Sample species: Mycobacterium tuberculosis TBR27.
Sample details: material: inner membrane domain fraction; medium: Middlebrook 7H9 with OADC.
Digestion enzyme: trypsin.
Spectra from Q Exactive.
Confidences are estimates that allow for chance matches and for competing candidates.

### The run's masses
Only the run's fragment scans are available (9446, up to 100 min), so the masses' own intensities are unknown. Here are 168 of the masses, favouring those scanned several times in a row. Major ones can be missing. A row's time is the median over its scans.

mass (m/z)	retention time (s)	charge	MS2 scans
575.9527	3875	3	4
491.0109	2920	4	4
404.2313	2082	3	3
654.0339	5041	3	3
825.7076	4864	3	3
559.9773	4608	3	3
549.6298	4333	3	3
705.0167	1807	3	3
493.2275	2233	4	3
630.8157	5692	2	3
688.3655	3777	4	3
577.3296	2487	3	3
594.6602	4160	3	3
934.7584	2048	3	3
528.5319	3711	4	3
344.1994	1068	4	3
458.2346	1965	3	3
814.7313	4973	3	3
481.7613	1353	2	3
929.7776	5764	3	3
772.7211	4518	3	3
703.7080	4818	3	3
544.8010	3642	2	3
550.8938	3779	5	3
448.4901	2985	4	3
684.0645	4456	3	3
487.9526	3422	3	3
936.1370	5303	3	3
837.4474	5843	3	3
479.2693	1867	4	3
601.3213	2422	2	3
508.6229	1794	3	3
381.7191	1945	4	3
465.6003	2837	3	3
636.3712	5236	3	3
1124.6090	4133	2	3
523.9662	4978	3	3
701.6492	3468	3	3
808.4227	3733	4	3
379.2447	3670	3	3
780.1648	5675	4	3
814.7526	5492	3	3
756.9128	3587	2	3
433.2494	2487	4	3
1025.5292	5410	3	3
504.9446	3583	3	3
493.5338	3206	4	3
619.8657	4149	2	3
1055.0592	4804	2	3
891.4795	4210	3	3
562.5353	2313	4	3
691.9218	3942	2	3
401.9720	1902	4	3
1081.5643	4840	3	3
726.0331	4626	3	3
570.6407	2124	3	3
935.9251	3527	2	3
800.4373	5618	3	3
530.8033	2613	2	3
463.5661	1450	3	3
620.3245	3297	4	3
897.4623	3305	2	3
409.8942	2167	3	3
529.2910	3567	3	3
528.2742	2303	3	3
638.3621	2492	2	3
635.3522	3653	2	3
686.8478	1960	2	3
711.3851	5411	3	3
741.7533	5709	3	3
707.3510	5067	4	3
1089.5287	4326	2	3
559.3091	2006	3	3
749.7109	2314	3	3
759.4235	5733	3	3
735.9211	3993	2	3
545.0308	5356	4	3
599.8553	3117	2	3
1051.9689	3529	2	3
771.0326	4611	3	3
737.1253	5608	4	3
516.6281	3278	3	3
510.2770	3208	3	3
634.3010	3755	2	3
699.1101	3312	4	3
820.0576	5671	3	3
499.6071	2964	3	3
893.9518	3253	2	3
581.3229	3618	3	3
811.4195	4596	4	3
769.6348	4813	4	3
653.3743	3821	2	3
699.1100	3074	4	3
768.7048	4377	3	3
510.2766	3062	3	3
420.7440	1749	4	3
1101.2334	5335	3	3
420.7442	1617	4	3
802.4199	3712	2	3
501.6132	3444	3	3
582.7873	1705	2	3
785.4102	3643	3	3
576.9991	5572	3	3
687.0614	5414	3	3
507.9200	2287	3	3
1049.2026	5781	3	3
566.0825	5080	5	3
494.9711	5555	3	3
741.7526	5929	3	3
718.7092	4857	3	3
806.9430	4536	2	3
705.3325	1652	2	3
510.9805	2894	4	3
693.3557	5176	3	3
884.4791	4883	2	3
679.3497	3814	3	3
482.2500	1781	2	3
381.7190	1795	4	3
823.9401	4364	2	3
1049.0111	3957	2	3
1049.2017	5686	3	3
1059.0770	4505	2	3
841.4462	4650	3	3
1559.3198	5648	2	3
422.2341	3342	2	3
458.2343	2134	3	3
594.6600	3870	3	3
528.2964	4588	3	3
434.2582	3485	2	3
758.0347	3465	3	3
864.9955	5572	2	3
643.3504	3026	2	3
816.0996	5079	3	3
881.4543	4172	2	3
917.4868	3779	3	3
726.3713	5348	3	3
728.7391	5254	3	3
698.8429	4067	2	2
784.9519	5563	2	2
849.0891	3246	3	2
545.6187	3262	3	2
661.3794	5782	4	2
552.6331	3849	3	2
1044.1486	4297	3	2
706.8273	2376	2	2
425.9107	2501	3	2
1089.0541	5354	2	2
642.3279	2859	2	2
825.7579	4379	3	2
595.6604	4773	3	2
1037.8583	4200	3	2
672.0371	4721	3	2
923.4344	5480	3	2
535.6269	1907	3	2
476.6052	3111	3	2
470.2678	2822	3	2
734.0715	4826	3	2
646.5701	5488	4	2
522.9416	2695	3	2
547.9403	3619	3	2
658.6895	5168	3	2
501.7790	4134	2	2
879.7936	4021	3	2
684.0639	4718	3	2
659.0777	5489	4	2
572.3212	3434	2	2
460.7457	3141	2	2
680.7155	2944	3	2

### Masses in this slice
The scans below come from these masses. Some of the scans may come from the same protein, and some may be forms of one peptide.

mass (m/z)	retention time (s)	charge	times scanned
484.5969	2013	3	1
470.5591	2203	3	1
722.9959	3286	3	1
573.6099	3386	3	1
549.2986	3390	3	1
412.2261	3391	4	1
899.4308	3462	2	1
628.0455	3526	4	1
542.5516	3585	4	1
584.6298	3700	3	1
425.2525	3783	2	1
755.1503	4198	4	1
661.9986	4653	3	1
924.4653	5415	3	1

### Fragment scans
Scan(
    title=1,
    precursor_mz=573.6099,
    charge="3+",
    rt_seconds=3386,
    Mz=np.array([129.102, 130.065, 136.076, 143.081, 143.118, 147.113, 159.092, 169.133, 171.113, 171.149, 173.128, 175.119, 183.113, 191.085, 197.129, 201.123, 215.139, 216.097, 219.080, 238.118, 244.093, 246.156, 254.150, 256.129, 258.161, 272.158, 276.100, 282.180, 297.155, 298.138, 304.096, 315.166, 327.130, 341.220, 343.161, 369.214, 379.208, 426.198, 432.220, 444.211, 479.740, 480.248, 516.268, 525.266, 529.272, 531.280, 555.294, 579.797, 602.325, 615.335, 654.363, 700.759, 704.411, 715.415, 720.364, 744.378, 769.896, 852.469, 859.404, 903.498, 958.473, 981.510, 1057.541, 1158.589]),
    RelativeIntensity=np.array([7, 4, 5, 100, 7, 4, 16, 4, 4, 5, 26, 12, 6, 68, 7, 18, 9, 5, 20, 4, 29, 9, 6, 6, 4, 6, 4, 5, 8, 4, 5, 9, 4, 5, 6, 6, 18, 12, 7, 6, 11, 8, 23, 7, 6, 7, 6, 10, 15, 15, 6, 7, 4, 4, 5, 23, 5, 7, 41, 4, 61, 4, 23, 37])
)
Sequence: SMGDAVTVVDEVHGFR 0.99
Interpreted peaks: 143.12: int. AV-CO | 171.11: int. AV | 173.13: int. VT-CO | 175.12: y1 | 183.11: int. VT-H2O | 191.09: a2 | 201.12: int. VT | 219.08: b2 | 244.09: int. GDA | 254.15: int. AVT-H2O | 272.16: int. AVT | 276.10: b3 | 304.10: int. MGD | 343.16: int. GDAV | 379.21: y3 | 479.74: y8^2+ | 480.25: y8^2+ isotope | 516.27: y4 | 529.27: y9^2+ | 579.80: y10^2+ | 615.34: y5 | 744.38: y6 | 859.40: y7 | 958.47: y8 | 1057.54: y9 | 1158.59: y10
Likely also present: VPSAIWVVDTNKEHIAVGEAR (4+), giving 197.13: b2 | 246.16: y2 | 432.22: y4 | 531.28: y5 | 602.33: y6 | 654.36: b6 | 715.42: y7 | 852.47: y8 | 981.51: y9

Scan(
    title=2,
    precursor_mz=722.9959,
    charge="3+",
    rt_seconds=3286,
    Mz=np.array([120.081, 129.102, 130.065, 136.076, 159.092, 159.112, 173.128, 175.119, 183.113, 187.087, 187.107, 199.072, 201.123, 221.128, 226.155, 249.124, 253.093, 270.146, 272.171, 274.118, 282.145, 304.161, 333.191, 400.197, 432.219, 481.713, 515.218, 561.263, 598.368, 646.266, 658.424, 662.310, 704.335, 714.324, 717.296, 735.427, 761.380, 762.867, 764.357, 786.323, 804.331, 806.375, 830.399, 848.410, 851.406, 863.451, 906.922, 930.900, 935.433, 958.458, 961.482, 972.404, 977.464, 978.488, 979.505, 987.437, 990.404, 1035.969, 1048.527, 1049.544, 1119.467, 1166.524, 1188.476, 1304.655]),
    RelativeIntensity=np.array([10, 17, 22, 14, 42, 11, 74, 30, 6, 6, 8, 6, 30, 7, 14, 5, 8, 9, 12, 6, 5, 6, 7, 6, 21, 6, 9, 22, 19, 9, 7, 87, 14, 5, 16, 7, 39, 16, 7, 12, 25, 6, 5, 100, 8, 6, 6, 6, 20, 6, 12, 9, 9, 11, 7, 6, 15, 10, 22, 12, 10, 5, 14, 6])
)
Sequence: YVHDMASWESLSVTEQER 0.99
Interpreted peaks: 136.08: imm(Y) | 159.09: imm(W) | 159.11: int. SV-CO | 173.13: int. SL-CO | 175.12: y1 | 183.11: int. SL-H2O | 187.11: int. SV | 201.12: int. SL | 253.09: int. HD | 274.12: int. SW | 304.16: y2 | 400.20: b3 | 432.22: y3 | 515.22: b4 | 561.26: y4 | 646.27: b5 | 662.31: y5 | 717.30: b6 | 761.38: y6 | 786.32: b7-H2O | 804.33: b7 | 830.40: y7-H2O | 848.41: y7 | 961.48: y8 | 972.40: b8-H2O | 990.40: b8 | 1048.53: y9 | 1049.54: y9 isotope | 1119.47: b9 | 1188.48: b10-H2O

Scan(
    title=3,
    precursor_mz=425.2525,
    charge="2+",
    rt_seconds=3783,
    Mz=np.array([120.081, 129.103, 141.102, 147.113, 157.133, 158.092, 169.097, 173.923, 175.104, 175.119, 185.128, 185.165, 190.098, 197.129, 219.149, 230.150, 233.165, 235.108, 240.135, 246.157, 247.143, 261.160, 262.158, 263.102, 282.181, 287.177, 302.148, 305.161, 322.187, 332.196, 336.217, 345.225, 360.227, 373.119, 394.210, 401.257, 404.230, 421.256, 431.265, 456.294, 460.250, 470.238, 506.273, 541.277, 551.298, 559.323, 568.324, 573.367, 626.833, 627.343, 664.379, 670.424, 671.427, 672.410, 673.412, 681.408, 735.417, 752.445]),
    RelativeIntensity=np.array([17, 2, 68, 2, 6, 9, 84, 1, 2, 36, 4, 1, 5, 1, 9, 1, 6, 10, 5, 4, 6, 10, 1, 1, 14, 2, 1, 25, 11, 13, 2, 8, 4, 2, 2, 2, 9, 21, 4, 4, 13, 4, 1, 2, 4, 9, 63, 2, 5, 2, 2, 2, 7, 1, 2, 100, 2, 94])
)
Sequence: PALFVFR 0.90
Interpreted peaks: 120.08: imm(F) | 141.10: a2 | 157.13: int. AL-CO | 158.09: y1-NH3 | 169.10: b2 | 175.12: y1 | 185.13: int. AL | 219.15: int. FV-CO | 233.17: int. LF-CO | 247.14: int. FV | 261.16: int. LF | 262.16: int. LF isotope | 282.18: b3 | 305.16: y2-NH3 | 322.19: y2 | 332.20: int. ALF | 360.23: int. LFV | 394.21: int. FVF | 404.23: y3-NH3 | 421.26: y3 | 431.27: int. ALFV | 551.30: y4-NH3 | 568.32: y4 | 664.38: y5-NH3 | 681.41: y5 | 735.42: y6-NH3 | 752.45: y6

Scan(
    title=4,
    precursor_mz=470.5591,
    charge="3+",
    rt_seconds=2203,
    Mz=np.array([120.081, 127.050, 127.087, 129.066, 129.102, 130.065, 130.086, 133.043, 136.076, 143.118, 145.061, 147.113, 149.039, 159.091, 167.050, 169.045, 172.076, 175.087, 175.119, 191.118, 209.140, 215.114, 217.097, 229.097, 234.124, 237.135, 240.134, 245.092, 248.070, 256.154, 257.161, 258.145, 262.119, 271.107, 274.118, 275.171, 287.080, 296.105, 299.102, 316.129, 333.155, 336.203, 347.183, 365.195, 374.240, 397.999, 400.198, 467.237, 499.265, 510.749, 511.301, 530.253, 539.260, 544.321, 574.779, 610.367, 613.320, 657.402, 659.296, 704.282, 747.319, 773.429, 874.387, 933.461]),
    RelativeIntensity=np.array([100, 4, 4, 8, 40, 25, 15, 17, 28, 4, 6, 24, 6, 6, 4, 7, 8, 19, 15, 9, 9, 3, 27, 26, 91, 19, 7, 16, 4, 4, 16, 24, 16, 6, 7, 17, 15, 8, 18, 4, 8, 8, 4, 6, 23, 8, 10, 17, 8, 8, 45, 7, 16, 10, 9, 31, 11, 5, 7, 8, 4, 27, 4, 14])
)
Sequence: NFAGSC[Carbamidomethyl]YVHVQK 0.99
Interpreted peaks: 120.08: imm(F) | 127.05: int. GS-H2O | 129.07: int. AG | 129.10: y1-H2O | 130.09: y1-NH3 | 133.04: imm(C(cam)) | 136.08: imm(Y) | 145.06: int. GS | 147.11: y1 | 209.14: int. VH-CO | 234.12: a2 | 237.14: int. VH | 245.09: b2-NH3 | 248.07: int. SC[Carbamidomethyl] | 256.15: y4^2+ | 257.16: y2-H2O | 258.15: y2-NH3 | 262.12: b2 | 275.17: y2 | 316.13: b3-NH3 | 333.16: b3 | 336.20: int. VHV | 365.20: int. HVQ | 374.24: y3 | 400.20: int. YVH | 467.24: y7^2+ | 499.27: int. YVHV | 510.75: y8^2+ | 511.30: y4 | 530.25: y9-H2O^2+ | 539.26: y9^2+ | 574.78: y10^2+ | 610.37: y5 | 773.43: y6 | 933.46: y7

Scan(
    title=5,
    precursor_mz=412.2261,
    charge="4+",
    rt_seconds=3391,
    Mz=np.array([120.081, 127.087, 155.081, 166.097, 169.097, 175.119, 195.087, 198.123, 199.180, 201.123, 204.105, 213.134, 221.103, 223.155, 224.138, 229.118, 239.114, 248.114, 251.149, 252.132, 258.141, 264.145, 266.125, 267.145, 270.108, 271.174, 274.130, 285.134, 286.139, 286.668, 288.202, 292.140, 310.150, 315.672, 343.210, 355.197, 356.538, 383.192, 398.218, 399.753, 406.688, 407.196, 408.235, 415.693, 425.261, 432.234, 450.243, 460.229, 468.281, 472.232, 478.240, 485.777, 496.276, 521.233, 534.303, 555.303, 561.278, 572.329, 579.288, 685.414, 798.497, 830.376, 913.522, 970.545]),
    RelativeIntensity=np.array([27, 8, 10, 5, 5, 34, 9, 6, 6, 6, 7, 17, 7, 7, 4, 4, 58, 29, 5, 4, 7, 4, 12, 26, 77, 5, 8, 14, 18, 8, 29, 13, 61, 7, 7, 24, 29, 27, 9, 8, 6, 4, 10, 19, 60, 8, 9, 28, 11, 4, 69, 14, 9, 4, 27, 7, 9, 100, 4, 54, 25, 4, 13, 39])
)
Sequence: HTAPATPGDLLFHIR 0.99
Interpreted peaks: 120.08: imm(F) | 127.09: int. PG-CO | 155.08: int. PG | 169.10: int. AP | 175.12: y1 | 201.12: int. DL-CO | 204.11: b4^2+ | 213.13: y3^2+ | 221.10: b2-H2O | 223.16: int. HI-CO | 229.12: int. DL | 239.11: b2 | 251.15: int. HI | 270.11: int. PGD | 271.17: y2-NH3 | 285.13: int. FH | 286.14: int. GDL | 286.67: y4^2+ | 288.20: y2 | 292.14: b3-H2O | 310.15: b3 | 343.21: y5^2+ | 356.54: y9^3+ | 383.19: int. PGDL | 398.22: int. LFH | 399.75: y6^2+ | 408.24: y3-NH3 | 415.69: b9-H2O^2+ | 425.26: y3 | 450.24: a5 | 460.23: b5-H2O | 472.23: b10-H2O^2+ | 478.24: b5 | 485.78: y8^2+ | 496.28: int. PGDLL | 534.30: y9^2+ | 555.30: y4-NH3 | 561.28: b6-H2O | 572.33: y4 | 579.29: b6 | 685.41: y5 | 798.50: y6 | 830.38: b9-H2O | 913.52: y7 | 970.55: y8

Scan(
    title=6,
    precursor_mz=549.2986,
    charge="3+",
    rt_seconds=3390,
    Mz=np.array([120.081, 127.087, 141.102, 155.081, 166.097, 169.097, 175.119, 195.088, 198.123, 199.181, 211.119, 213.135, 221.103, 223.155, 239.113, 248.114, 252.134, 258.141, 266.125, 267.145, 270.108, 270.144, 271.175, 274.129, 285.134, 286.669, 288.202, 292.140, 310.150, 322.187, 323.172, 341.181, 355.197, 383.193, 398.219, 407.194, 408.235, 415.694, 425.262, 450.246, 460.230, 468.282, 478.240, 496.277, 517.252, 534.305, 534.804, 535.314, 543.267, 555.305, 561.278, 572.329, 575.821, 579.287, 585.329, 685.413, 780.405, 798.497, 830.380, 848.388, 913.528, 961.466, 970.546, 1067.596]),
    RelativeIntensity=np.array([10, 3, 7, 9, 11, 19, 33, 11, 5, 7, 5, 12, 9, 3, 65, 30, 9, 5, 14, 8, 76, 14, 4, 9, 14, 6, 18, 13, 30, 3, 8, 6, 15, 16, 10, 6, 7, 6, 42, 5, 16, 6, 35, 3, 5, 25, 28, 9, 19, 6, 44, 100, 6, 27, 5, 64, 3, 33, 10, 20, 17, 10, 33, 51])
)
The same neutral mass as scan 5, at another charge and at about the same time. The peaks in common include scan 5's y3^2+, y4, y4^2+, y5, y6, y7, y8 and y9^2+.
Sequence: HTAPATPGDLLFHIR 0.99
Interpreted peaks: 120.08: imm(F) | 127.09: int. PG-CO | 141.10: int. AP-CO | 155.08: int. PG | 169.10: int. AP | 175.12: y1 | 211.12: a2 | 213.14: y3^2+ | 221.10: b2-H2O | 239.11: b2 | 252.13: int. TAP-H2O | 270.11: int. PGD | 270.14: int. TAP | 271.18: y2-NH3 | 285.13: int. FH | 286.67: y4^2+ | 288.20: y2 | 292.14: b3-H2O | 310.15: b3 | 341.18: int. TAPA | 383.19: int. PGDL | 398.22: int. LFH | 408.24: y3-NH3 | 415.69: b9-H2O^2+ | 425.26: y3 | 450.25: a5 | 460.23: b5-H2O | 478.24: b5 | 496.28: int. PGDLL | 534.31: y9^2+ | 534.80: y9^2+ isotope | 535.31: y9^2+ 2nd isotope | 555.31: y4-NH3 | 561.28: b6-H2O | 572.33: y4 | 575.82: y10-H2O^2+ | 579.29: b6 | 685.41: y5 | 798.50: y6 | 830.38: b9-H2O | 848.39: b9 | 913.53: y7 | 961.47: b10 | 970.55: y8 | 1067.60: y9

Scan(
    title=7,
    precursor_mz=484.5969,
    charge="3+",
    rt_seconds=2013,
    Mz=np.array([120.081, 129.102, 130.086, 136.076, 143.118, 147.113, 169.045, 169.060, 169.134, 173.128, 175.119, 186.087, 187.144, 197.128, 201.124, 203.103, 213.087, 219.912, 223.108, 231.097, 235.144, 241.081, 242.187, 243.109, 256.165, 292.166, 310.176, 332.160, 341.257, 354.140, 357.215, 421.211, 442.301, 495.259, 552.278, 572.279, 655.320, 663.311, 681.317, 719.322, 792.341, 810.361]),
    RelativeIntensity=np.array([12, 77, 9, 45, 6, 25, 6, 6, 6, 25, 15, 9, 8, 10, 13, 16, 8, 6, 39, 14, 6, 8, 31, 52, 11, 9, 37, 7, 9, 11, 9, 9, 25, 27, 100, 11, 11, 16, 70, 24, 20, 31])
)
Sequence: LKVTVTEEGGQYK 0.99
Interpreted peaks: 129.10: y1-H2O | 130.09: y1-NH3 | 136.08: imm(Y) | 147.11: y1 | 173.13: int. VT-CO | 186.09: int. GQ | 201.12: int. VT | 203.10: int. TE-CO | 213.09: int. TE-H2O | 231.10: int. TE | 242.19: b2 | 243.11: int. GGQ | 292.17: y2-H2O | 310.18: y2 | 332.16: y6-H2O^2+ | 341.26: b3 | 421.21: y3-NH3 | 442.30: b4 | 495.26: y4 | 552.28: y5 | 663.31: y6-H2O | 681.32: y6 | 792.34: y7-H2O | 810.36: y7

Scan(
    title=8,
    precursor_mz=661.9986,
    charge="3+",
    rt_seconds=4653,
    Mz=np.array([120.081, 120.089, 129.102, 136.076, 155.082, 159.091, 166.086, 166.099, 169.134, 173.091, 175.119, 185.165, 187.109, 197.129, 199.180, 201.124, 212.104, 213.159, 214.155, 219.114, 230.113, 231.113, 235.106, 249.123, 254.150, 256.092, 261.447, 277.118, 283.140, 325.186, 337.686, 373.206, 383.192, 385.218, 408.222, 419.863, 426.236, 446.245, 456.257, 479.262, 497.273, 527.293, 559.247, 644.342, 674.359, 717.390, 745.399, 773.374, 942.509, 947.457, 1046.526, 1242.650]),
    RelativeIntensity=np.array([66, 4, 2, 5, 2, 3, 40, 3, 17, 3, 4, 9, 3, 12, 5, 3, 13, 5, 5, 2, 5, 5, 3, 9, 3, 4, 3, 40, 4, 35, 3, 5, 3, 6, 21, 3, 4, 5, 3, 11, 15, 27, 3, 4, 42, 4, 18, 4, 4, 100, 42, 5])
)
Sequence: RLDAAFASDVPVQTAFEF 0.99
Interpreted peaks: 120.08: imm(F) | 155.08: int. TA-H2O | 166.09: y1 | 169.13: int. VP-CO | 173.09: int. TA | 197.13: int. VP | 212.10: int. QT-H2O | 219.11: int. AF | 230.11: int. QT | 277.12: y2-H2O | 325.19: int. PVQ | 337.69: b6^2+ | 373.21: b7^2+ | 385.22: b3 | 426.24: int. PVQT | 456.26: b4 | 497.27: int. PVQTA | 527.29: b5 | 644.34: int. PVQTAF | 674.36: b6 | 745.40: b7 | 947.46: b9 | 1046.53: b10 | 1242.65: b12

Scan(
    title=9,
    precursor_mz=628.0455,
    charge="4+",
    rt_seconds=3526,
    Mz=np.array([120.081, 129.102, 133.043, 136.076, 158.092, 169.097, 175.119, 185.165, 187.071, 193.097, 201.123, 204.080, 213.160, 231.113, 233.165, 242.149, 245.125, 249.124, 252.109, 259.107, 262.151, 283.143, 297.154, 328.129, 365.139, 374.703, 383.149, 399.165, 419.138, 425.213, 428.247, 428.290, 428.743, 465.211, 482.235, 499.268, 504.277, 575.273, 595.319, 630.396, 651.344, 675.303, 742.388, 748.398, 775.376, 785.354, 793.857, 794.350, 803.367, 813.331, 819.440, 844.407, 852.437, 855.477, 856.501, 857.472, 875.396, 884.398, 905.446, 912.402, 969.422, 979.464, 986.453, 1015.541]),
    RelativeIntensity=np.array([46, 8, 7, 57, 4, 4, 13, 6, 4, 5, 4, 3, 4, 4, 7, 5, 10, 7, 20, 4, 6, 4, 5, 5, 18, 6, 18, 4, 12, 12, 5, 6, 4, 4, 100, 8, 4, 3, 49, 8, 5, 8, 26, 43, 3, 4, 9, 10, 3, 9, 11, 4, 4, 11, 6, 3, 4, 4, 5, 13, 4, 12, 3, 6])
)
Sequence: HNMPFGEVGKGEYGTYFIGYSR 0.99
Interpreted peaks: 120.08: imm(F) | 136.08: imm(Y) | 158.09: y1-NH3 | 175.12: y1 | 187.07: int. GE | 245.13: y2-NH3 | 252.11: b2 | 262.15: y2 | 365.14: b3-H2O | 383.15: b3 | 425.21: y3 | 465.21: y4-NH3 | 482.24: y4 | 595.32: y5 | 742.39: y6 | 793.86: b15-H2O^2+ | 794.35: b15-NH3^2+ | 813.33: b7 | 884.40: b16^2+ | 905.45: y7 | 912.40: b8 | 969.42: b9

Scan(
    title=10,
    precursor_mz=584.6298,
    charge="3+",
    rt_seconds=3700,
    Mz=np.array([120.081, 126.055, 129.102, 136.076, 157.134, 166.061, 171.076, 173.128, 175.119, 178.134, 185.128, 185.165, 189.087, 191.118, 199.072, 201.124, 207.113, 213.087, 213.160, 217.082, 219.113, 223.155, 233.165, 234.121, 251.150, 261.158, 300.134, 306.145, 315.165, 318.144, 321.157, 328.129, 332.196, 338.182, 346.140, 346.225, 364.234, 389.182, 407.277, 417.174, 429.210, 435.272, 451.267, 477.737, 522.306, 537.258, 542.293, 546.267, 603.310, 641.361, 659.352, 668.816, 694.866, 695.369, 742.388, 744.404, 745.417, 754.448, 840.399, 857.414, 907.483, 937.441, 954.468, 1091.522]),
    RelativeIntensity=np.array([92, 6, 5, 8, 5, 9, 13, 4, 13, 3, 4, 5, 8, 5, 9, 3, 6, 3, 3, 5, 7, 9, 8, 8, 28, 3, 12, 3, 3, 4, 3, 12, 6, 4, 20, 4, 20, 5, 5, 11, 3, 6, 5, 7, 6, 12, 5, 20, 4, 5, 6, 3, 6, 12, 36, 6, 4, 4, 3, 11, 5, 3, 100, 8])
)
Sequence: ESFALLHPDGYALYR 0.99
Interpreted peaks: 120.08: imm(F) | 136.08: imm(Y) | 157.13: int. AL-CO | 175.12: y1 | 185.13: int. AL | 189.09: a2 | 191.12: int. FA-CO | 199.07: b2-H2O | 213.09: int. PD | 217.08: b2 | 219.11: int. FA | 223.16: int. LH-CO | 251.15: int. LH | 306.15: int. SFA | 321.16: y2-NH3 | 332.20: int. FAL | 338.18: y2 | 346.14: b3-H2O | 364.23: int. LLH | 417.17: b4-H2O | 429.21: y7^2+ | 435.27: int. ALLH | 451.27: y3 | 477.74: y8^2+ | 522.31: y4 | 537.26: y9-H2O^2+ | 546.27: y9^2+ | 659.35: y11^2+ | 694.87: y12^2+ | 742.39: y6 | 857.41: y7 | 937.44: y8-NH3 | 954.47: y8 | 1091.52: y9

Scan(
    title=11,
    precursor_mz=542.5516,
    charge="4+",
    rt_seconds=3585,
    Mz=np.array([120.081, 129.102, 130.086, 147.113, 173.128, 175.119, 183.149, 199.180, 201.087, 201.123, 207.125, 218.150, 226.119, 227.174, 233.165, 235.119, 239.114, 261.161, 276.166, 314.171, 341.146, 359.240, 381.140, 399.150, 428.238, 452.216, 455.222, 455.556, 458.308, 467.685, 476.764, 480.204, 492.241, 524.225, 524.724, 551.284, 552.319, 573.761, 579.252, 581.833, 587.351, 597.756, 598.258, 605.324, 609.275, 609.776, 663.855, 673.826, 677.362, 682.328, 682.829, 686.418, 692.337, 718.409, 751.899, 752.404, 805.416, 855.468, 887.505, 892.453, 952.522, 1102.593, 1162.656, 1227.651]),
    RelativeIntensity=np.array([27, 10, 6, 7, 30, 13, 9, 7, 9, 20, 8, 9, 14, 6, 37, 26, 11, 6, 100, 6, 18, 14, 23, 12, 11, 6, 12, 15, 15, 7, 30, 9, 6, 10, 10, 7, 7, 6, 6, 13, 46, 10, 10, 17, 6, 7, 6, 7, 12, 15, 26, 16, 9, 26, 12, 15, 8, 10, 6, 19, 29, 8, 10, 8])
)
Sequence: ISIITHPQDPLPHLLTDTR 0.99
Interpreted peaks: 173.13: a2 | 175.12: y1 | 201.12: b2 | 276.17: y2 | 341.15: int. PQD | 428.24: y7^2+ | 476.76: y8^2+ | 492.24: y4 | 551.28: int. PQDPL | 581.83: y10^2+ | 605.32: y5 | 677.36: int. PHLLTD | 718.41: y6 | 751.90: y13^2+ | 752.40: y13^2+ isotope | 855.47: y7 | 952.52: y8 | 1102.59: b10 | 1162.66: y10

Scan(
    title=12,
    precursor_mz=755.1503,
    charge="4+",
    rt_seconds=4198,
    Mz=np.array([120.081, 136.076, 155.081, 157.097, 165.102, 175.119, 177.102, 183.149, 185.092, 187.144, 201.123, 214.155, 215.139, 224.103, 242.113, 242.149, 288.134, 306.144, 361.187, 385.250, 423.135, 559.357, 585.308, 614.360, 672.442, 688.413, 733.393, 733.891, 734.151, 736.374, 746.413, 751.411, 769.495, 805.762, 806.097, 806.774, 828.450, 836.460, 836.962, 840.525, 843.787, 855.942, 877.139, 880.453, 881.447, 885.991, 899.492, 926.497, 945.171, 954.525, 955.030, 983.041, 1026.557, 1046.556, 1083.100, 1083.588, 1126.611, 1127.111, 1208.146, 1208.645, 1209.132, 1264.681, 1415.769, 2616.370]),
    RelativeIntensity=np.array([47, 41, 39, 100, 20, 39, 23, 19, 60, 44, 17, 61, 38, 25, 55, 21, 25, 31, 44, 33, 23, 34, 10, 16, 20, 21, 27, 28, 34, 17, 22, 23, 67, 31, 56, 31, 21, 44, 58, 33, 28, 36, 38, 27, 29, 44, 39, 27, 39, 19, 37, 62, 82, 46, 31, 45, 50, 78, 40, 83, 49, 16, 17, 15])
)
Sequence: SPGFTLYSLSGHVTRPGQYEAPLGITLR 0.99
Interpreted peaks: 120.08: imm(F) | 136.08: imm(Y) | 155.08: int. PG | 157.10: a2 | 175.12: y1 | 185.09: b2 | 187.14: int. TL-CO | 201.12: int. SL | 215.14: int. TL | 224.10: b3-H2O | 242.11: b3 | 288.13: int. GFT-H2O | 306.14: int. GFT | 385.25: y7^2+ | 559.36: y5 | 585.31: b6-H2O | 672.44: y6 | 733.39: y27^4+ | 751.41: y21^3+ | 769.50: y7 | 805.76: y22^3+ | 806.10: y22^3+ isotope | 836.46: y15^2+ | 836.96: y15^2+ isotope | 840.53: y8 | 885.99: y16^2+ | 945.17: y26^3+ | 954.53: y17^2+ | 955.03: y17^2+ isotope | 983.04: y18^2+ | 1026.56: y19^2+ | 1083.10: y20^2+ | 1083.59: y20^2+ isotope | 1126.61: y21^2+ | 1127.11: y21^2+ isotope | 1208.15: y22^2+ | 1208.65: y22^2+ isotope | 1209.13: y22^2+ 2nd isotope | 1264.68: y23^2+

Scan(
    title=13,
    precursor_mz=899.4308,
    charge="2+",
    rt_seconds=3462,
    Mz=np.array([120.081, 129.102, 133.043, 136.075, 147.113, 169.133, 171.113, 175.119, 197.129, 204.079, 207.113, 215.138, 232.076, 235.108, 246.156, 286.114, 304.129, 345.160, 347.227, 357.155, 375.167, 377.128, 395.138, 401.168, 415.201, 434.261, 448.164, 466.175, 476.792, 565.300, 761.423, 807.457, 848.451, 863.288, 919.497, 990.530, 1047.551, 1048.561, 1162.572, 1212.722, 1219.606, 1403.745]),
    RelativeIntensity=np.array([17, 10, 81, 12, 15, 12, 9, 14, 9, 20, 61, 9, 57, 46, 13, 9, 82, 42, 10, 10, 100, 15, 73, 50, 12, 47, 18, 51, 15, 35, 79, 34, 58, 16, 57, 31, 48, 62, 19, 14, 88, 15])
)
Sequence: SFC[Carbamidomethyl]ALGDGAASPVMSSIK 0.99
Interpreted peaks: 120.08: imm(F) | 129.10: y1-H2O | 133.04: imm(C(cam)) | 147.11: y1 | 169.13: int. PV-CO | 171.11: int. LG | 197.13: int. PV | 204.08: int. C[Carbamidomethyl]A-CO | 207.11: a2 | 232.08: int. C[Carbamidomethyl]A | 235.11: b2 | 345.16: int. C[Carbamidomethyl]AL | 347.23: y3 | 377.13: b3-H2O | 395.14: b3 | 415.20: int. SPVM | 434.26: y4 | 448.16: b4-H2O | 466.18: b4 | 565.30: y5 | 761.42: y7 | 848.45: y8 | 919.50: y9 | 990.53: y10 | 1047.55: y11 | 1048.56: y11 isotope | 1162.57: y12 | 1219.61: y13

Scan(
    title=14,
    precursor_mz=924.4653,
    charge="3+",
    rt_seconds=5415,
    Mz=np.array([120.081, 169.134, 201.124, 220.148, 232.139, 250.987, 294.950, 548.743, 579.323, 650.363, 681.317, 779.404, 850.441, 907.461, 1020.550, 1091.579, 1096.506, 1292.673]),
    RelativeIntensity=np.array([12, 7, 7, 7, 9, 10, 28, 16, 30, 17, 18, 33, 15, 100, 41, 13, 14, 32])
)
Sequence: STPMGSLDHPFNPVSLALGAEATFVGR 0.90
Interpreted peaks: 120.08: imm(F) | 201.12: int. SL | 232.14: y2 | 579.32: y5 | 650.36: y6 | 779.40: y7 | 850.44: y8 | 907.46: y9 | 1020.55: y10 | 1091.58: y11

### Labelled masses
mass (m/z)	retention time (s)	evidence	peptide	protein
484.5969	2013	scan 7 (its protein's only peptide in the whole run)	LKVTVTEEGGQYK	Rv1363c (rests on one peptide)
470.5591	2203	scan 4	NFAGSC[Carbamidomethyl]YVHVQK	dyp
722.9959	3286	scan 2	YVHDMASWESLSVTEQER	dyp
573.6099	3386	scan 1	SMGDAVTVVDEVHGFR	dyp
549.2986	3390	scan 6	HTAPATPGDLLFHIR	dyp
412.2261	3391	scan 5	HTAPATPGDLLFHIR	dyp
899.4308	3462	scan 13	SFC[Carbamidomethyl]ALGDGAASPVMSSIK	nuoF
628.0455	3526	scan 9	HNMPFGEVGKGEYGTYFIGYSR	dyp
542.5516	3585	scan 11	ISIITHPQDPLPHLLTDTR	eis
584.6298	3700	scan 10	ESFALLHPDGYALYR	eis
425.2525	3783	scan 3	PALFVFR	-
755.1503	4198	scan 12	SPGFTLYSLSGHVTRPGQYEAPLGITLR	nuoF
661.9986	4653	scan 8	RLDAAFASDVPVQTAFEF	eis
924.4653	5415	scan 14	STPMGSLDHPFNPVSLALGAEATFVGR	korB

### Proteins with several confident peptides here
- Scans 1, 2, 4, 5, 6 and 9: 5 peptides of Dye-decolorizing peroxidase (dyp, I6Y4U9). These scans cover residues 91-105, 122-137, 171-200 and 241-262 of its 335 residues.
- Scans 8, 10 and 11: 3 peptides of N-acetyltransferase Eis (eis, P9WFK7). These scans cover residues 213-227, 265-283 and 385-402 of its 402 residues.
- Scans 12 and 13: 2 peptides of NADH-quinone oxidoreductase subunit F (nuoF, P9WIV7). These scans cover residues 247-274 and 397-414 of its 445 residues.